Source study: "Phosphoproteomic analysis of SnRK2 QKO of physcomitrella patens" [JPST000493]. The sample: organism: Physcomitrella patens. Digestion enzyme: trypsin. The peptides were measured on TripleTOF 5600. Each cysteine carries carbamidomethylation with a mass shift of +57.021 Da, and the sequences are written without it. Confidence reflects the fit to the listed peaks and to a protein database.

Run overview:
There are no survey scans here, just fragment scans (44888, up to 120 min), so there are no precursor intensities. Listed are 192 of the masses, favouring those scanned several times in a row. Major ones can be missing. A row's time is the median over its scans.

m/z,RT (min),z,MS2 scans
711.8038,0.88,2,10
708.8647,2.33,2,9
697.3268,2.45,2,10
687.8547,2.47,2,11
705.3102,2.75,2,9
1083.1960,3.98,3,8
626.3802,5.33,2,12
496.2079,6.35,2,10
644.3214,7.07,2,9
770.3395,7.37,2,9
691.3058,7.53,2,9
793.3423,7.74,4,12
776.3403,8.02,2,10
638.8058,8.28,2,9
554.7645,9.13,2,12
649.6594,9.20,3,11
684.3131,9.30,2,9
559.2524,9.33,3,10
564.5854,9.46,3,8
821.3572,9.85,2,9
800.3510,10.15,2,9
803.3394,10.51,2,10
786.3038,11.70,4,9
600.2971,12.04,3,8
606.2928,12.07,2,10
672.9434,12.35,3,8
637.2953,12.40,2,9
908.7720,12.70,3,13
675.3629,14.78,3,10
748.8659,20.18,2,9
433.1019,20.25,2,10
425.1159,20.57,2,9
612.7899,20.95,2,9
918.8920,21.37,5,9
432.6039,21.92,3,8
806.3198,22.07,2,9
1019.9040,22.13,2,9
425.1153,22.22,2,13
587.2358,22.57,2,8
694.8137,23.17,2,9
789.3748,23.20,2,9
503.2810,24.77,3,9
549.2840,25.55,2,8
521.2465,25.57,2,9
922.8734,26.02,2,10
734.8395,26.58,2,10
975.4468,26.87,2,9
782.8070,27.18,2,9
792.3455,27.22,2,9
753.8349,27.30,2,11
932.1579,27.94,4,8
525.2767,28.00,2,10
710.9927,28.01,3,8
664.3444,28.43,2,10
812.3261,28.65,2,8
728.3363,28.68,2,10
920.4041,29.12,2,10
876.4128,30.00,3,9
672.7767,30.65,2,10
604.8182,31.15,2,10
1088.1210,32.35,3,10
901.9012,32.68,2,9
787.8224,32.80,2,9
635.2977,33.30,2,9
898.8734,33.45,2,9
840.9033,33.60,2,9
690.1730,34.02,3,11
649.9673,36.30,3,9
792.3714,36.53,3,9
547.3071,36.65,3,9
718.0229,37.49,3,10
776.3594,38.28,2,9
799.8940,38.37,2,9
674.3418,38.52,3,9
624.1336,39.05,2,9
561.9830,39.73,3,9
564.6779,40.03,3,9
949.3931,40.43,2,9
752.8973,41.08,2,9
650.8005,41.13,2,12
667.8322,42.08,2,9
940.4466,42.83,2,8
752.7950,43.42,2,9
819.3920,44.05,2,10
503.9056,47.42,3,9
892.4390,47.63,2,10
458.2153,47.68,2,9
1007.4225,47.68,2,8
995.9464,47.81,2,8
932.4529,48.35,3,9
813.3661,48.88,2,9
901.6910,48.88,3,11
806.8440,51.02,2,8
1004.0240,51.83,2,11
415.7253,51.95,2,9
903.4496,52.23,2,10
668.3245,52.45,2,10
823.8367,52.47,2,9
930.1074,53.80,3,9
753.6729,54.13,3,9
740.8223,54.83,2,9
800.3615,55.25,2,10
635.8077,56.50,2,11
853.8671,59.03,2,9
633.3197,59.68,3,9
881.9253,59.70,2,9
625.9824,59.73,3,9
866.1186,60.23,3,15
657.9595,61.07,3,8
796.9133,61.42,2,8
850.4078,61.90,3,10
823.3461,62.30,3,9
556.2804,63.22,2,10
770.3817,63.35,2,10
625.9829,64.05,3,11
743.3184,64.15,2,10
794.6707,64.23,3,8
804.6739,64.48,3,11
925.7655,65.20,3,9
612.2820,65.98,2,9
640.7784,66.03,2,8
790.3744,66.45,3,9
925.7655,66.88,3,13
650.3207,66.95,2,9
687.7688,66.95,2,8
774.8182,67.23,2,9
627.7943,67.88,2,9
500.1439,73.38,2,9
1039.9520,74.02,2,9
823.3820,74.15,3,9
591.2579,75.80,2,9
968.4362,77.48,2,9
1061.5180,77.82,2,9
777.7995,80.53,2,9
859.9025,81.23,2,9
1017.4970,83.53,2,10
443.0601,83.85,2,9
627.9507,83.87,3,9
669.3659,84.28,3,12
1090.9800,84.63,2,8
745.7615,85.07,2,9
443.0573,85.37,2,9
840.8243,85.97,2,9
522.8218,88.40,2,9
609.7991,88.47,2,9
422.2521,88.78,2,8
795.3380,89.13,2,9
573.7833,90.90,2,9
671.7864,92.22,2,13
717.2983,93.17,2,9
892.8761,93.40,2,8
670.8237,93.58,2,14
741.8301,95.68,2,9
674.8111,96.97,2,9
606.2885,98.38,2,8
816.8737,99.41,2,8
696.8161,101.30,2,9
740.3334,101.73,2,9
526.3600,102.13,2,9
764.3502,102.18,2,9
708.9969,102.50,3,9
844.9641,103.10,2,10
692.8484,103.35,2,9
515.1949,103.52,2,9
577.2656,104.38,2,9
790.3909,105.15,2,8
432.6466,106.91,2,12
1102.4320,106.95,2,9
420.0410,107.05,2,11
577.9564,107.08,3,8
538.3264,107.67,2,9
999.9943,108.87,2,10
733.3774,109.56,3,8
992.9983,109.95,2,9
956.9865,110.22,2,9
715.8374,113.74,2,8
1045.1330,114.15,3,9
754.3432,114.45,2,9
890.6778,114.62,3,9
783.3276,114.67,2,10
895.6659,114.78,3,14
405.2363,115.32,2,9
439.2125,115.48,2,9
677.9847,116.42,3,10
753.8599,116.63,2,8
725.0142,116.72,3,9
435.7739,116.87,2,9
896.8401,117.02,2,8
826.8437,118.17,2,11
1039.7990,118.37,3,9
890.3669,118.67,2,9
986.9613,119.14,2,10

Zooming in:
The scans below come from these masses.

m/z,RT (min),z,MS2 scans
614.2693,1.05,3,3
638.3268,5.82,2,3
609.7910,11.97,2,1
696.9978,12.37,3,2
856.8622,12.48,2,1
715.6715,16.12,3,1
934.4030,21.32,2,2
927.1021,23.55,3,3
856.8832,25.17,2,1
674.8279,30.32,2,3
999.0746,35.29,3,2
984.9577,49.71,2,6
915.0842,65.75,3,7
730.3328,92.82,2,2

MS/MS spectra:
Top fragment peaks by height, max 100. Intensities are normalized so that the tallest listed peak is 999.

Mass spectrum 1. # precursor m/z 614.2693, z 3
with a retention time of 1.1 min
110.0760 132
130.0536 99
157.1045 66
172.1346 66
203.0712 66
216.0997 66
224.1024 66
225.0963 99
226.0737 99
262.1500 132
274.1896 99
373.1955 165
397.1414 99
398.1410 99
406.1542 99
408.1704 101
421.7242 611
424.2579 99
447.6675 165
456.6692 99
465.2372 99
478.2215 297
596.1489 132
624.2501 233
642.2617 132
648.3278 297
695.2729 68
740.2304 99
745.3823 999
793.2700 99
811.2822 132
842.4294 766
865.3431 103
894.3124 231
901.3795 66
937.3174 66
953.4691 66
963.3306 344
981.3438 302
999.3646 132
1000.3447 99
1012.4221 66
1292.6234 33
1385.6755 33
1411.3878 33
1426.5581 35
Interpreted peaks:
y2 +SR: 262.1500
y4 +SE: 478.2215
y6 +GL: 648.3278
y7 +P: 745.3823
y7^2: 373.1955
y8 +P: 842.4294
y8^2: 421.7242
y9^2 +S: 465.2372
b2 +HS: 225.0963
b6: 740.2304
b7 +A: 811.2822
b8^2 +T: 456.6692
b9 +S: 999.3646
b4-98: 408.1704
b6-98: 642.2617
b7-18: 793.2700
b7-18^2: 397.1414
b8-18: 894.3124
b8-18^2: 447.6675
b9-98: 901.3795
b9-18: 981.3438
ID: HSNS[+79.9663]FSATSPPGLSESR (confidence 80%); or HSNSFS[+79.9663]ATSPPGLSESR (confidence 10%); or HS[+79.9663]NSFSATSPPGLSESR (confidence 5%)
Same sequence; the site is what is uncertain.

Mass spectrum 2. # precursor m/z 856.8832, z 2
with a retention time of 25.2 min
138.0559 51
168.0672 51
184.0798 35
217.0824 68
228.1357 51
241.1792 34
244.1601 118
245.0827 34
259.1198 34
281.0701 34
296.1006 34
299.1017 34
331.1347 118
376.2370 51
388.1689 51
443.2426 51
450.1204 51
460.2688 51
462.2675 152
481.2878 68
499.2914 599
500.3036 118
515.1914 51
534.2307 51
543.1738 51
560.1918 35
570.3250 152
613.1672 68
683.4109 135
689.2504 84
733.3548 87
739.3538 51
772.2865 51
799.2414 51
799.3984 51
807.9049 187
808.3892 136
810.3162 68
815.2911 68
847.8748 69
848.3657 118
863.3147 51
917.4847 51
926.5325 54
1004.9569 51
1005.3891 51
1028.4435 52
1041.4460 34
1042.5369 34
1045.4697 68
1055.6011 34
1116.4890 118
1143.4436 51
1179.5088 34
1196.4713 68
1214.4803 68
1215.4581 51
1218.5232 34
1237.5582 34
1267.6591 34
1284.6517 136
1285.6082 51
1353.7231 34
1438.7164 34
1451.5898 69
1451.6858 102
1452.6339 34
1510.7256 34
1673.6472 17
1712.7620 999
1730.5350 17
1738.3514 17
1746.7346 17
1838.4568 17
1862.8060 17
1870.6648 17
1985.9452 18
Interpreted peaks:
y5: 499.2914
y6 +A: 570.3250
y7 +L: 683.4109
y10 +GSV: 926.5325
y14: 1284.6517
b11: 1143.4436
b12 +A: 1214.4803
b4-98: 388.1689
b7-98: 689.2504
b11-98: 1045.4697
b12-18: 1196.4713
b15-18: 1451.5898
precursor-98^2: 807.9049
precursor-18^2: 847.8748
precursor-17^2: 848.3657
precursor: 1712.7620
ID: NFS[+79.9663]GGDEGSVLAPGTPK (confidence 90%)

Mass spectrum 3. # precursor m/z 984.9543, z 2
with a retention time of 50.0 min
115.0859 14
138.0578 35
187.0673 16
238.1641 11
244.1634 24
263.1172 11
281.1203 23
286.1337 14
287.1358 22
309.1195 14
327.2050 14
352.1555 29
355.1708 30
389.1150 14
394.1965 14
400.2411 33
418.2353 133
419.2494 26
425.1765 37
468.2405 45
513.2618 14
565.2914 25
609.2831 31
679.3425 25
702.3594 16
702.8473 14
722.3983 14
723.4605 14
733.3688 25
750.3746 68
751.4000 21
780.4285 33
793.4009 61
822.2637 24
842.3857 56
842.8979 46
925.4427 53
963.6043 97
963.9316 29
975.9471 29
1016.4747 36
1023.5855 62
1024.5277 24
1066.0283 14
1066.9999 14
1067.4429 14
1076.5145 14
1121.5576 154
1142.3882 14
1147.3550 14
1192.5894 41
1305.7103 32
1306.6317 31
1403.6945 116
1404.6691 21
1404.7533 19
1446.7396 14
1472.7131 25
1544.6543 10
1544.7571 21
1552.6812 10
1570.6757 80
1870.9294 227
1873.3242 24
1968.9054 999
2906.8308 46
Interpreted peaks:
y2 +PK: 244.1634
y3 +T[+79.9663]: 425.1765
y9: 925.4427
y10 +V: 1024.5277
y11 +P: 1121.5576
y12 +A: 1192.5894
y13 +N: 1306.6317
y14 +P: 1403.6945
y14^2: 702.3594
y15 +S[+79.9663]: 1570.6757
y16^2 +I: 842.3857
b16: 1544.7571
y3-98: 327.2050
y7-18: 733.3688
y11-98: 1023.5855
y14-98: 1305.7103
y15-98: 1472.7131
y15-18: 1552.6812
y16-98^2: 793.4009
b5-98: 468.2405
b6-98: 565.2914
b7-98: 679.3425
b8-98: 750.3746
b16-98: 1446.7396
precursor-18^2: 975.9471
precursor: 1968.9054
PVSSAA internal: 513.2618
ID: DAVIS[+79.9663]PNAPVSSAAALT[+79.9663]PK (confidence 99%)

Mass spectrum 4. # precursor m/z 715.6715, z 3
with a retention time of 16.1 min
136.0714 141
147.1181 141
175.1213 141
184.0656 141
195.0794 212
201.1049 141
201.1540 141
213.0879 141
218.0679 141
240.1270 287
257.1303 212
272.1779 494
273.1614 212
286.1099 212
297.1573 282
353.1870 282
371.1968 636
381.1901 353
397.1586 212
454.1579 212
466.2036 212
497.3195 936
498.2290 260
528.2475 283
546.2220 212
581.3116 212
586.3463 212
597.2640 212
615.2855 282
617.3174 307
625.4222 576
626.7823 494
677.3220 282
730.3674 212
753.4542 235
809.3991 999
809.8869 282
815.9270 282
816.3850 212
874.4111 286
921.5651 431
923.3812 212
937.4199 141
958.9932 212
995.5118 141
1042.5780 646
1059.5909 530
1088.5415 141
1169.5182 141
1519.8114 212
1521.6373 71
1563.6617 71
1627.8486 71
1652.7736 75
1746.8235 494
Interpreted peaks:
y1 +R: 175.1213
y4 +PKP: 497.3195
y5 +K: 625.4222
y8 +PAQ: 921.5651
y9 +S[+79.9663]: 1088.5415
y14^2: 809.3991
y15 +E: 1746.8235
b5: 286.1099
b7 +LE: 528.2475
b19^2: 937.4199
y14-98: 1519.8114
y20-98^2: 995.5118
b6-18: 381.1901
PAQ internal: 297.1573
ID: GGGGGLEGEQQSS[+79.9663]PAQKPKPR (confidence 80%); or GGGGGLEGEQQS[+79.9663]SPAQKPKPR (confidence 15%)
Same sequence; the site is what is uncertain.

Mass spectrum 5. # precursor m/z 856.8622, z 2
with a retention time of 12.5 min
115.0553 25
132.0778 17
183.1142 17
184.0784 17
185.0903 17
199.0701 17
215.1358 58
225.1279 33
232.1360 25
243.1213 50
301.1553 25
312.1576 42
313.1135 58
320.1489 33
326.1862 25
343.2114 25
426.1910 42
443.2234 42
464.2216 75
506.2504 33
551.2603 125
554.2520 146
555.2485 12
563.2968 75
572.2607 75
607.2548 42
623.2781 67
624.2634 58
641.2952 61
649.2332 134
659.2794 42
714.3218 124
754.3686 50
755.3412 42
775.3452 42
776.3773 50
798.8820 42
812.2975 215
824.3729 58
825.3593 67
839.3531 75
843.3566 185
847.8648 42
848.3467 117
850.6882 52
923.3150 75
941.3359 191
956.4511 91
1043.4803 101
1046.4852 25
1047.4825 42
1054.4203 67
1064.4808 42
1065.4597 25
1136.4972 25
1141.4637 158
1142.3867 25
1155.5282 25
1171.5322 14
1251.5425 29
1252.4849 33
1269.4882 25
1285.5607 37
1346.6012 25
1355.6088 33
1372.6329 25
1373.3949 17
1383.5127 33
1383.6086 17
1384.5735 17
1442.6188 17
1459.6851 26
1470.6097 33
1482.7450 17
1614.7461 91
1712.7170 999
Interpreted peaks:
y2 +GR: 232.1360
y5 +SYS[+79.9663]: 649.2332
y6 +Y: 812.2975
y7 +E: 941.3359
y8 +I: 1054.4203
y9 +S: 1141.4637
y12 +SNQ: 1470.6097
b5: 572.2607
b9: 1064.4808
y4-98: 464.2216
y5-98: 551.2603
y6-98: 714.3218
y7-98: 843.3566
y7-18: 923.3150
y8-98: 956.4511
y9-98: 1043.4803
y10-98: 1171.5322
y10-17: 1252.4849
y11-98: 1285.5607
y12-98: 1372.6329
b3-18: 312.1576
b4-18: 426.1910
b5-18: 554.2520
b5-17: 555.2485
b6-18: 641.2952
b7-18: 754.3686
b9-18: 1046.4852
b9-17: 1047.4825
b12-98: 1383.6086
a2: 215.1358
precursor-18^2: 847.8648
precursor-17^2: 848.3467
precursor: 1712.7170
LSNQ internal: 443.2234
ID: ELSNQSIEYSYS[+79.9663]GR (confidence 98%)

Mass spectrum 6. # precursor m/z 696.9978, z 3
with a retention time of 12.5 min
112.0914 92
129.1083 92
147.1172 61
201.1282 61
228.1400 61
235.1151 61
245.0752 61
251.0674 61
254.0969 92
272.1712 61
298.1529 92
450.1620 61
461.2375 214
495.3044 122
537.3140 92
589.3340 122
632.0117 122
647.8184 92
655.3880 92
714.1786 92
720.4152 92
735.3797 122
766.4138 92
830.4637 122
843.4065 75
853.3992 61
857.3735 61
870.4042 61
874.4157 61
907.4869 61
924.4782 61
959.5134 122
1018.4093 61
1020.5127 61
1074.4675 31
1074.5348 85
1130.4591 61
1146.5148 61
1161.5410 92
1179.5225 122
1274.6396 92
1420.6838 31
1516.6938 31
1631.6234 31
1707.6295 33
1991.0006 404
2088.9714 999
Interpreted peaks:
y5: 461.2375
y6 +K: 589.3340
y8 +IQ: 830.4637
y9 +E: 959.5134
y10 +D: 1074.5348
b10: 1130.4591
b5-98: 495.3044
b11-98: 1161.5410
precursor: 2088.9714
ID: AART[+79.9663]IAAT[+79.9663]VDEIQKGEGAK (confidence 90%)

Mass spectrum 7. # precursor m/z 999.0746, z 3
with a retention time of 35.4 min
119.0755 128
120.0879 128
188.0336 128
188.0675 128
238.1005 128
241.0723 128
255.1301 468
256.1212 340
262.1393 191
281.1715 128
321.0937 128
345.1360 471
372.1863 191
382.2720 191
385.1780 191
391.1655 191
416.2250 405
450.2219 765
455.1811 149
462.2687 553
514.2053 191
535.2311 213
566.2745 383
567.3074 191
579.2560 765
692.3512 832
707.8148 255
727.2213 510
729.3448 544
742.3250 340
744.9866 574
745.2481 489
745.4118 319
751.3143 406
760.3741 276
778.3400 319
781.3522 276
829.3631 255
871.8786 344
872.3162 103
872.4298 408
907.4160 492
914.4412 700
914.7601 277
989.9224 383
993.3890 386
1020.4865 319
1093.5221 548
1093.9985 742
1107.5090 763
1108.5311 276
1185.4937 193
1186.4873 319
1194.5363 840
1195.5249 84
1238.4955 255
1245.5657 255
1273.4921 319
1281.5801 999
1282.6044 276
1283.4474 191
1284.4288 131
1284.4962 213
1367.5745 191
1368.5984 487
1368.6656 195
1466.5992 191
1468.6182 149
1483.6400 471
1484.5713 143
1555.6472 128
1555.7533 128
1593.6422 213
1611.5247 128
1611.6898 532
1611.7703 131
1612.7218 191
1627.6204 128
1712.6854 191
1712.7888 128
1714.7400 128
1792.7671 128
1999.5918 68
Interpreted peaks:
y2 +DK: 262.1393
y4 +ST: 450.2219
y5 +E: 579.2560
y6 +L: 692.3512
y9 +NDV: 1020.4865
y10 +S: 1107.5090
y11 +S: 1194.5363
y12 +S: 1281.5801
y13 +S: 1368.5984
y14 +D: 1483.6400
y14^2: 742.3250
y16 +GA: 1611.6898
y24^2: 1195.5249
b11: 1283.4474
b15: 1627.6204
b24^2: 1273.4921
y14-17: 1466.5992
y24-18^2: 1186.4873
b7-98: 751.3143
b11-98: 1185.4937
b14-98^2: 707.8148
precursor-17^3: 993.3890
ID: S[+79.9663]M[+15.9949]KYDGAFDTATGADSSSSNDVLESTDK (confidence 95%)

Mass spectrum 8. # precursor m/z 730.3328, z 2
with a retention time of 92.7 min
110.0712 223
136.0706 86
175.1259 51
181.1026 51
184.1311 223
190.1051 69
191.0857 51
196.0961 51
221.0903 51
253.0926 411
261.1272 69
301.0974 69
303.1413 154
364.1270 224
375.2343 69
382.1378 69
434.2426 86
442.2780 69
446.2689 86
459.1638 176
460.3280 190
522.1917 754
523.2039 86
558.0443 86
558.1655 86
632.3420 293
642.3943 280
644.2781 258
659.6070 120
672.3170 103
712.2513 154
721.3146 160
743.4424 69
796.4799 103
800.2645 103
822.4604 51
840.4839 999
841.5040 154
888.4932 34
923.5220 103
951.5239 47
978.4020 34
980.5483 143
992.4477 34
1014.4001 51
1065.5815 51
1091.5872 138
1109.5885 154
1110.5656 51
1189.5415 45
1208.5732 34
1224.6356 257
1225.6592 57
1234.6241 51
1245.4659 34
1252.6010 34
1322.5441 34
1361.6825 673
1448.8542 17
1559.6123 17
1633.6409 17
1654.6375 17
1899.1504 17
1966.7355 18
Interpreted peaks:
y4: 446.2689
y6 +PV: 642.3943
y7 +T: 743.4424
y8 +P: 840.4839
b2 +HD: 253.0926
b3 +E: 382.1378
b9: 1014.4001
y9-98: 923.5220
y10-98: 980.5483
y11-98: 1109.5885
y11-18: 1189.5415
y12-98: 1224.6356
b3-18: 364.1270
b5-98: 522.1917
b7-18: 800.2645
precursor-18^2: 721.3146
immonium H: 110.0712
ID: HDEGT[+79.9663]PTPVTIGR (confidence 99%)

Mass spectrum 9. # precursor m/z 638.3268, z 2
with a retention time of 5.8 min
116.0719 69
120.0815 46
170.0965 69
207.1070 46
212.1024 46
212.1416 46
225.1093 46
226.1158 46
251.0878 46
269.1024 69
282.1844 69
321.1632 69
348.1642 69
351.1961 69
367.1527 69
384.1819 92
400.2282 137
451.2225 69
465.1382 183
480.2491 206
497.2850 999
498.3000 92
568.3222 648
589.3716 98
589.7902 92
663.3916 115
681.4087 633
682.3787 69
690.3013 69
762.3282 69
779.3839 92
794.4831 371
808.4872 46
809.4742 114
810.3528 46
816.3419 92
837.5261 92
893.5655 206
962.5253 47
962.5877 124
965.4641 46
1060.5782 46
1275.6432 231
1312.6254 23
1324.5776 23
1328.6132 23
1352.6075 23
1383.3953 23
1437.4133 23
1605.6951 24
Interpreted peaks:
y3 +PQR: 400.2282
y4 +P: 497.2850
y5 +A: 568.3222
y6 +L: 681.4087
y7 +L: 794.4831
y8 +V: 893.5655
b7: 779.3839
y4-17: 480.2491
y9-98: 962.5877
b4-98: 384.1819
b4-17: 465.1382
b7-17: 762.3282
precursor: 1275.6432
LAP internal: 282.1844
ID: QSS[+79.9663]VLLAPPQR (confidence 80%); or QS[+79.9663]SVLLAPPQR (confidence 20%)
Same sequence; the site is what is uncertain.

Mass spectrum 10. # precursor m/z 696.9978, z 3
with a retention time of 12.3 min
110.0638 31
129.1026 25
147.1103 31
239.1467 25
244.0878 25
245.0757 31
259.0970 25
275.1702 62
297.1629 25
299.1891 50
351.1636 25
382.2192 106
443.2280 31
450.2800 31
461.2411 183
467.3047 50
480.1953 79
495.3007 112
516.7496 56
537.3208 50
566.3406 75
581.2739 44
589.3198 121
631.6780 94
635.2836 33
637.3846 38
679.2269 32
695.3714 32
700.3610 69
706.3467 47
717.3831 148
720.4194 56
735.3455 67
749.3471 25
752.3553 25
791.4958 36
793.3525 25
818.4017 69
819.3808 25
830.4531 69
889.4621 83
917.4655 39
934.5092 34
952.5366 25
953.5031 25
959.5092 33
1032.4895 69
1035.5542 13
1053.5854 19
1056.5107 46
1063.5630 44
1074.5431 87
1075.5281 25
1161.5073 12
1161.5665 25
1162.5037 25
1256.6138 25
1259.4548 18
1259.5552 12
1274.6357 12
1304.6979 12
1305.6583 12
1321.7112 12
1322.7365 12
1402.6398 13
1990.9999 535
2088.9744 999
Same precursor as scan 6 and at about the same time. The peaks in common include scan 6's y5, y6, y8, y9 and y10.
Interpreted peaks:
y1 +K: 147.1103
y3 +GA: 275.1702
y5 +GE: 461.2411
y6 +K: 589.3198
y7 +Q: 717.3831
y8 +I: 830.4531
y9 +E: 959.5092
y10 +D: 1074.5431
b4: 480.1953
b7 +IAA: 735.3455
y1-18: 129.1026
y5-18: 443.2280
y7-17: 700.3610
y10-18: 1056.5107
b4-98: 382.2192
b5-98: 495.3007
b6-98: 566.3406
b7-98: 637.3846
b8-98: 818.4017
b9-98: 917.4655
b10-98: 1032.4895
b10-98^2: 516.7496
b11-98: 1161.5073
b11-98^2: 581.2739
b12-98: 1274.6357
b13-98: 1402.6398
ID: AART[+79.9663]IAAT[+79.9663]VDEIQKGEGAK (confidence 99%)

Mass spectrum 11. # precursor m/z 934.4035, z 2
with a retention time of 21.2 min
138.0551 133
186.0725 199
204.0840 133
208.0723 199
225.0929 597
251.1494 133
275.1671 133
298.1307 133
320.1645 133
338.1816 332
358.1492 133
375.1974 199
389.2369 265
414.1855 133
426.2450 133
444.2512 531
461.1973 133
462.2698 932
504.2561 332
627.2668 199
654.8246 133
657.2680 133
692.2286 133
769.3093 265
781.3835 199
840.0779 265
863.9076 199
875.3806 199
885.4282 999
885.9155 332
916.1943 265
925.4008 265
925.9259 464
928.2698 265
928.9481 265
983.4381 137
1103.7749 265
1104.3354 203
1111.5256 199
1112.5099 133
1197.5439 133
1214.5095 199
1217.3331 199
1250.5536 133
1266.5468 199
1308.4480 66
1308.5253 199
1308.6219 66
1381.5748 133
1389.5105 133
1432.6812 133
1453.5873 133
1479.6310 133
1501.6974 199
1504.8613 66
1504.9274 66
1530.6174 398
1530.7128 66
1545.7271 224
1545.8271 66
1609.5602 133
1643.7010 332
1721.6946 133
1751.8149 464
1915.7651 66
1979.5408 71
Interpreted peaks:
y3 +ELK: 389.2369
y10: 1214.5095
y13 +SND: 1530.6174
y14 +L: 1643.7010
b3 +SHL: 338.1816
b7: 769.3093
b15: 1721.6946
y14-98: 1545.7271
b12-98: 1266.5468
b13-98: 1381.5748
precursor-18^2: 925.4008
ID: SHLSNDDDVT[+79.9663]SLDELK (confidence 45%); or SHLSNDDDVTS[+79.9663]LDELK (confidence 45%)
Same sequence; the site is what is uncertain.

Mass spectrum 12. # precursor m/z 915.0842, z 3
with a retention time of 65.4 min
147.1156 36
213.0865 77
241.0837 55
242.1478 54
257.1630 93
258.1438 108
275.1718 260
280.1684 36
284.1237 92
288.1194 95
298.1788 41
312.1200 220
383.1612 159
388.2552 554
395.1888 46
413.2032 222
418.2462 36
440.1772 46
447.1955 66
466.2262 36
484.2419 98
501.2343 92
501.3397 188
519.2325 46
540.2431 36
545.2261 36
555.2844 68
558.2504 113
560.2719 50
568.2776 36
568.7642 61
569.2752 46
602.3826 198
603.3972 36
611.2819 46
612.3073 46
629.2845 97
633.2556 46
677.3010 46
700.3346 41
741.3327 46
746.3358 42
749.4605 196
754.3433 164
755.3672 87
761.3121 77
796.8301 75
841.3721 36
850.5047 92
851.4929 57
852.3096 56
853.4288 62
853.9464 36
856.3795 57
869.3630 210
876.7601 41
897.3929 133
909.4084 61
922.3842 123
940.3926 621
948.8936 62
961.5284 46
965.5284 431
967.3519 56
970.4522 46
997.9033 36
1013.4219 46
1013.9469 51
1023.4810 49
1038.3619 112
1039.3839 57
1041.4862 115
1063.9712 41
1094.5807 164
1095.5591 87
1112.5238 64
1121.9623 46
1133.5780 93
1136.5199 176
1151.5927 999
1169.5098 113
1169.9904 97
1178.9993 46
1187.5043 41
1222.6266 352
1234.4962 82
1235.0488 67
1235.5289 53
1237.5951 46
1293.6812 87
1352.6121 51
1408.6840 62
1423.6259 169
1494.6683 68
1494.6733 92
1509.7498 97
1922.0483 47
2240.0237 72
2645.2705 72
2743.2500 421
Interpreted peaks:
y1 +K: 147.1156
y2 +Q: 275.1718
y3 +I: 388.2552
y4 +I: 501.3397
y5 +T: 602.3826
y6 +F: 749.4605
y7 +T: 850.5047
y8 +D: 965.5284
y9 +E: 1094.5807
y10 +G: 1151.5927
y11 +A: 1222.6266
y12 +A: 1293.6812
y13 +D: 1408.6840
y2-18: 257.1630
y2-17: 258.1438
y10-18: 1133.5780
b7-17: 568.2776
b9-17: 754.3433
b10-17: 869.3630
b11-17: 940.3926
b12-17^2: 519.2325
b13-17: 1136.5199
b13-17^2: 568.7642
b24-17^2: 1169.5098
IQ internal: 242.1478
DAP internal: 284.1237
ID: ADAAAGKGEDAPVT[+79.9663]DAAGEDTFTIIQK at M+1 (confidence 90%)

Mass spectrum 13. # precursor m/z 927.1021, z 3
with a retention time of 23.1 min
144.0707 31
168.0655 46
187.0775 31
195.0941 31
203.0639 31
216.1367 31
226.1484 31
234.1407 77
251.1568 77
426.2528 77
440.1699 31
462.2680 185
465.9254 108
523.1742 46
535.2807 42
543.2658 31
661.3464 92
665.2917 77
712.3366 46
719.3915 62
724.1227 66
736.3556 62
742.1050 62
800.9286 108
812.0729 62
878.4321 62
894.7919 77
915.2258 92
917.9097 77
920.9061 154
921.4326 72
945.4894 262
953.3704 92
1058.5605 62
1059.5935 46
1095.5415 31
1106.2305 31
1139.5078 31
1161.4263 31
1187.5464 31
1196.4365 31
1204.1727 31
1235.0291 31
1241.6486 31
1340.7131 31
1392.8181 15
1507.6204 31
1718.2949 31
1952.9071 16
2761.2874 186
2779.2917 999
Interpreted peaks:
y2 +SK: 234.1407
y5 +ETA: 535.2807
y7 +LA: 719.3915
y9 +PE: 945.4894
y10 +L: 1058.5605
y15^2: 800.9286
b9: 953.3704
b17^2: 917.9097
b22^2: 1187.5464
y2-18: 216.1367
b11-18: 1161.4263
precursor-17^3: 921.4326
precursor: 2779.2917
ID: ES[+79.9663]EPSKSGAPEPTESKLPELAETASK (confidence 45%); or ESEPS[+79.9663]KSGAPEPTESKLPELAETASK (confidence 30%); or ESEPSKS[+79.9663]GAPEPTESKLPELAETASK (confidence 15%)
Same sequence; the site is what is uncertain.

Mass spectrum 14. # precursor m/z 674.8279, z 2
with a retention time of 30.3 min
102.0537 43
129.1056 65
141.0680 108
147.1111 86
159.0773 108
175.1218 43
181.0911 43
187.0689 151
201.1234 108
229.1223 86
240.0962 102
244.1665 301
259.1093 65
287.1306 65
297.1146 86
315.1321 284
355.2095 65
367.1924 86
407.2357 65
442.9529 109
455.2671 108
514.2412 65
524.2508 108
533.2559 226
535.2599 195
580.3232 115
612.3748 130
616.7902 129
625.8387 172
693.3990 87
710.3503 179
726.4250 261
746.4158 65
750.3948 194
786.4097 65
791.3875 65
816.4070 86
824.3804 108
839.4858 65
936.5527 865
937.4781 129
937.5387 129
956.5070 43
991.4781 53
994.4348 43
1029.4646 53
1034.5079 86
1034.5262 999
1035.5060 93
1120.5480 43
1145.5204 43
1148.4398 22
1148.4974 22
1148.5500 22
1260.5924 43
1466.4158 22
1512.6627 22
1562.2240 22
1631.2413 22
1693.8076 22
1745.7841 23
Interpreted peaks:
y1 +K: 147.1111
y2 +P: 244.1665
y4 +S[+79.9663]L: 524.2508
y6 +SV: 710.3503
y7 +N: 824.3804
y8 +L: 937.4781
y9 +P: 1034.5262
b2 +GE: 187.0689
b3 +Q: 315.1321
y6-98: 612.3748
y7-98: 726.4250
y8-98: 839.4858
y9-98: 936.5527
b3-18: 297.1146
a2: 159.0773
a3: 287.1306
precursor-98^2: 625.8387
immonium E: 102.0537
ID: GEQPLNSVS[+79.9663]LPK (confidence 95%)

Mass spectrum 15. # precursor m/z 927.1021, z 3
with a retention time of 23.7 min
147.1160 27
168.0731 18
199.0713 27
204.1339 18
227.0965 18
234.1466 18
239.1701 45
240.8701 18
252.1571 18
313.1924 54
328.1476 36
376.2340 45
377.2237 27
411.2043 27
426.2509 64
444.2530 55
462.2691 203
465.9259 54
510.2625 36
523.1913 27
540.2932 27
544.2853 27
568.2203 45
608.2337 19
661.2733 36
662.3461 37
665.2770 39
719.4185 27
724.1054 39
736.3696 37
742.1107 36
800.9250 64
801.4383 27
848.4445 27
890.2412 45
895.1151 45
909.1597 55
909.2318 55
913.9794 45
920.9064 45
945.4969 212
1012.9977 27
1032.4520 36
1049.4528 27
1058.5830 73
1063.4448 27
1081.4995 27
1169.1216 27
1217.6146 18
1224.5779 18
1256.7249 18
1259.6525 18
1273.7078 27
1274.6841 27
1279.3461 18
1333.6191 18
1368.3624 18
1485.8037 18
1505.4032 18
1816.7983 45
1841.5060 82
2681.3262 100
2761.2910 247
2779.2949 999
Interpreted peaks:
y1 +K: 147.1160
y2 +S: 234.1466
y8: 848.4445
y9 +P: 945.4969
y10 +L: 1058.5830
y12 +SK: 1273.7078
y15^2 +PTE: 800.9250
y17^2 +PE: 913.9794
y23^2: 1217.6146
y14-18: 1485.8037
b2-18: 199.0713
b11-98: 1081.4995
b17-18: 1816.7983
ID: ESEPS[+79.9663]KSGAPEPTESKLPELAETASK (confidence 35%); or ES[+79.9663]EPSKSGAPEPTESKLPELAETASK (confidence 30%); or ESEPSKS[+79.9663]GAPEPTESKLPELAETASK (confidence 20%)
Same sequence; the site is what is uncertain.

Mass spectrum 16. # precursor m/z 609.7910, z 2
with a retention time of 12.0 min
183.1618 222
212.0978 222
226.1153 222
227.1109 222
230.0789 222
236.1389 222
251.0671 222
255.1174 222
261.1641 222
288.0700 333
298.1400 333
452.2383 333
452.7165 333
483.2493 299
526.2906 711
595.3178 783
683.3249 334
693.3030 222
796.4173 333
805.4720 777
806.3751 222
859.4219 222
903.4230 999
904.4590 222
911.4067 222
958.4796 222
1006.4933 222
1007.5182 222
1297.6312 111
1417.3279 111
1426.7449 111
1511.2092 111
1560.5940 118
Interpreted peaks:
y6: 693.3030
y7 +I: 806.3751
y8 +P: 903.4230
b5: 526.2906
y8-98: 805.4720
b3-18: 298.1400
b6-98: 595.3178
ID: DSLPIS[+79.9663]PPQGK (confidence 90%)

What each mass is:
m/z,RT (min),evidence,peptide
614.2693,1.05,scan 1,HSNS[+79.9663]FSATSPPGLSESR (site uncertain)
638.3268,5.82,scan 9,QSS[+79.9663]VLLAPPQR (site uncertain)
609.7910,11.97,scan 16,DSLPIS[+79.9663]PPQGK
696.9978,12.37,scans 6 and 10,AART[+79.9663]IAAT[+79.9663]VDEIQKGEGAK
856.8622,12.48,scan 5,ELSNQSIEYSYS[+79.9663]GR
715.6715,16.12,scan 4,GGGGGLEGEQQSS[+79.9663]PAQKPKPR (site uncertain)
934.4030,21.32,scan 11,SHLSNDDDVT[+79.9663]SLDELK (site uncertain)
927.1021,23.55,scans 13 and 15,ES[+79.9663]EPSKSGAPEPTESKLPELAETASK (site uncertain)
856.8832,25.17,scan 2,NFS[+79.9663]GGDEGSVLAPGTPK
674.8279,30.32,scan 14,GEQPLNSVS[+79.9663]LPK
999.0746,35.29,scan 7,S[+79.9663]M[+15.9949]KYDGAFDTATGADSSSSNDVLESTDK
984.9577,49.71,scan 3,DAVIS[+79.9663]PNAPVSSAAALT[+79.9663]PK
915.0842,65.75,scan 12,ADAAAGKGEDAPVT[+79.9663]DAAGEDTFTIIQK at M+1
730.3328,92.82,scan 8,HDEGT[+79.9663]PTPVTIGR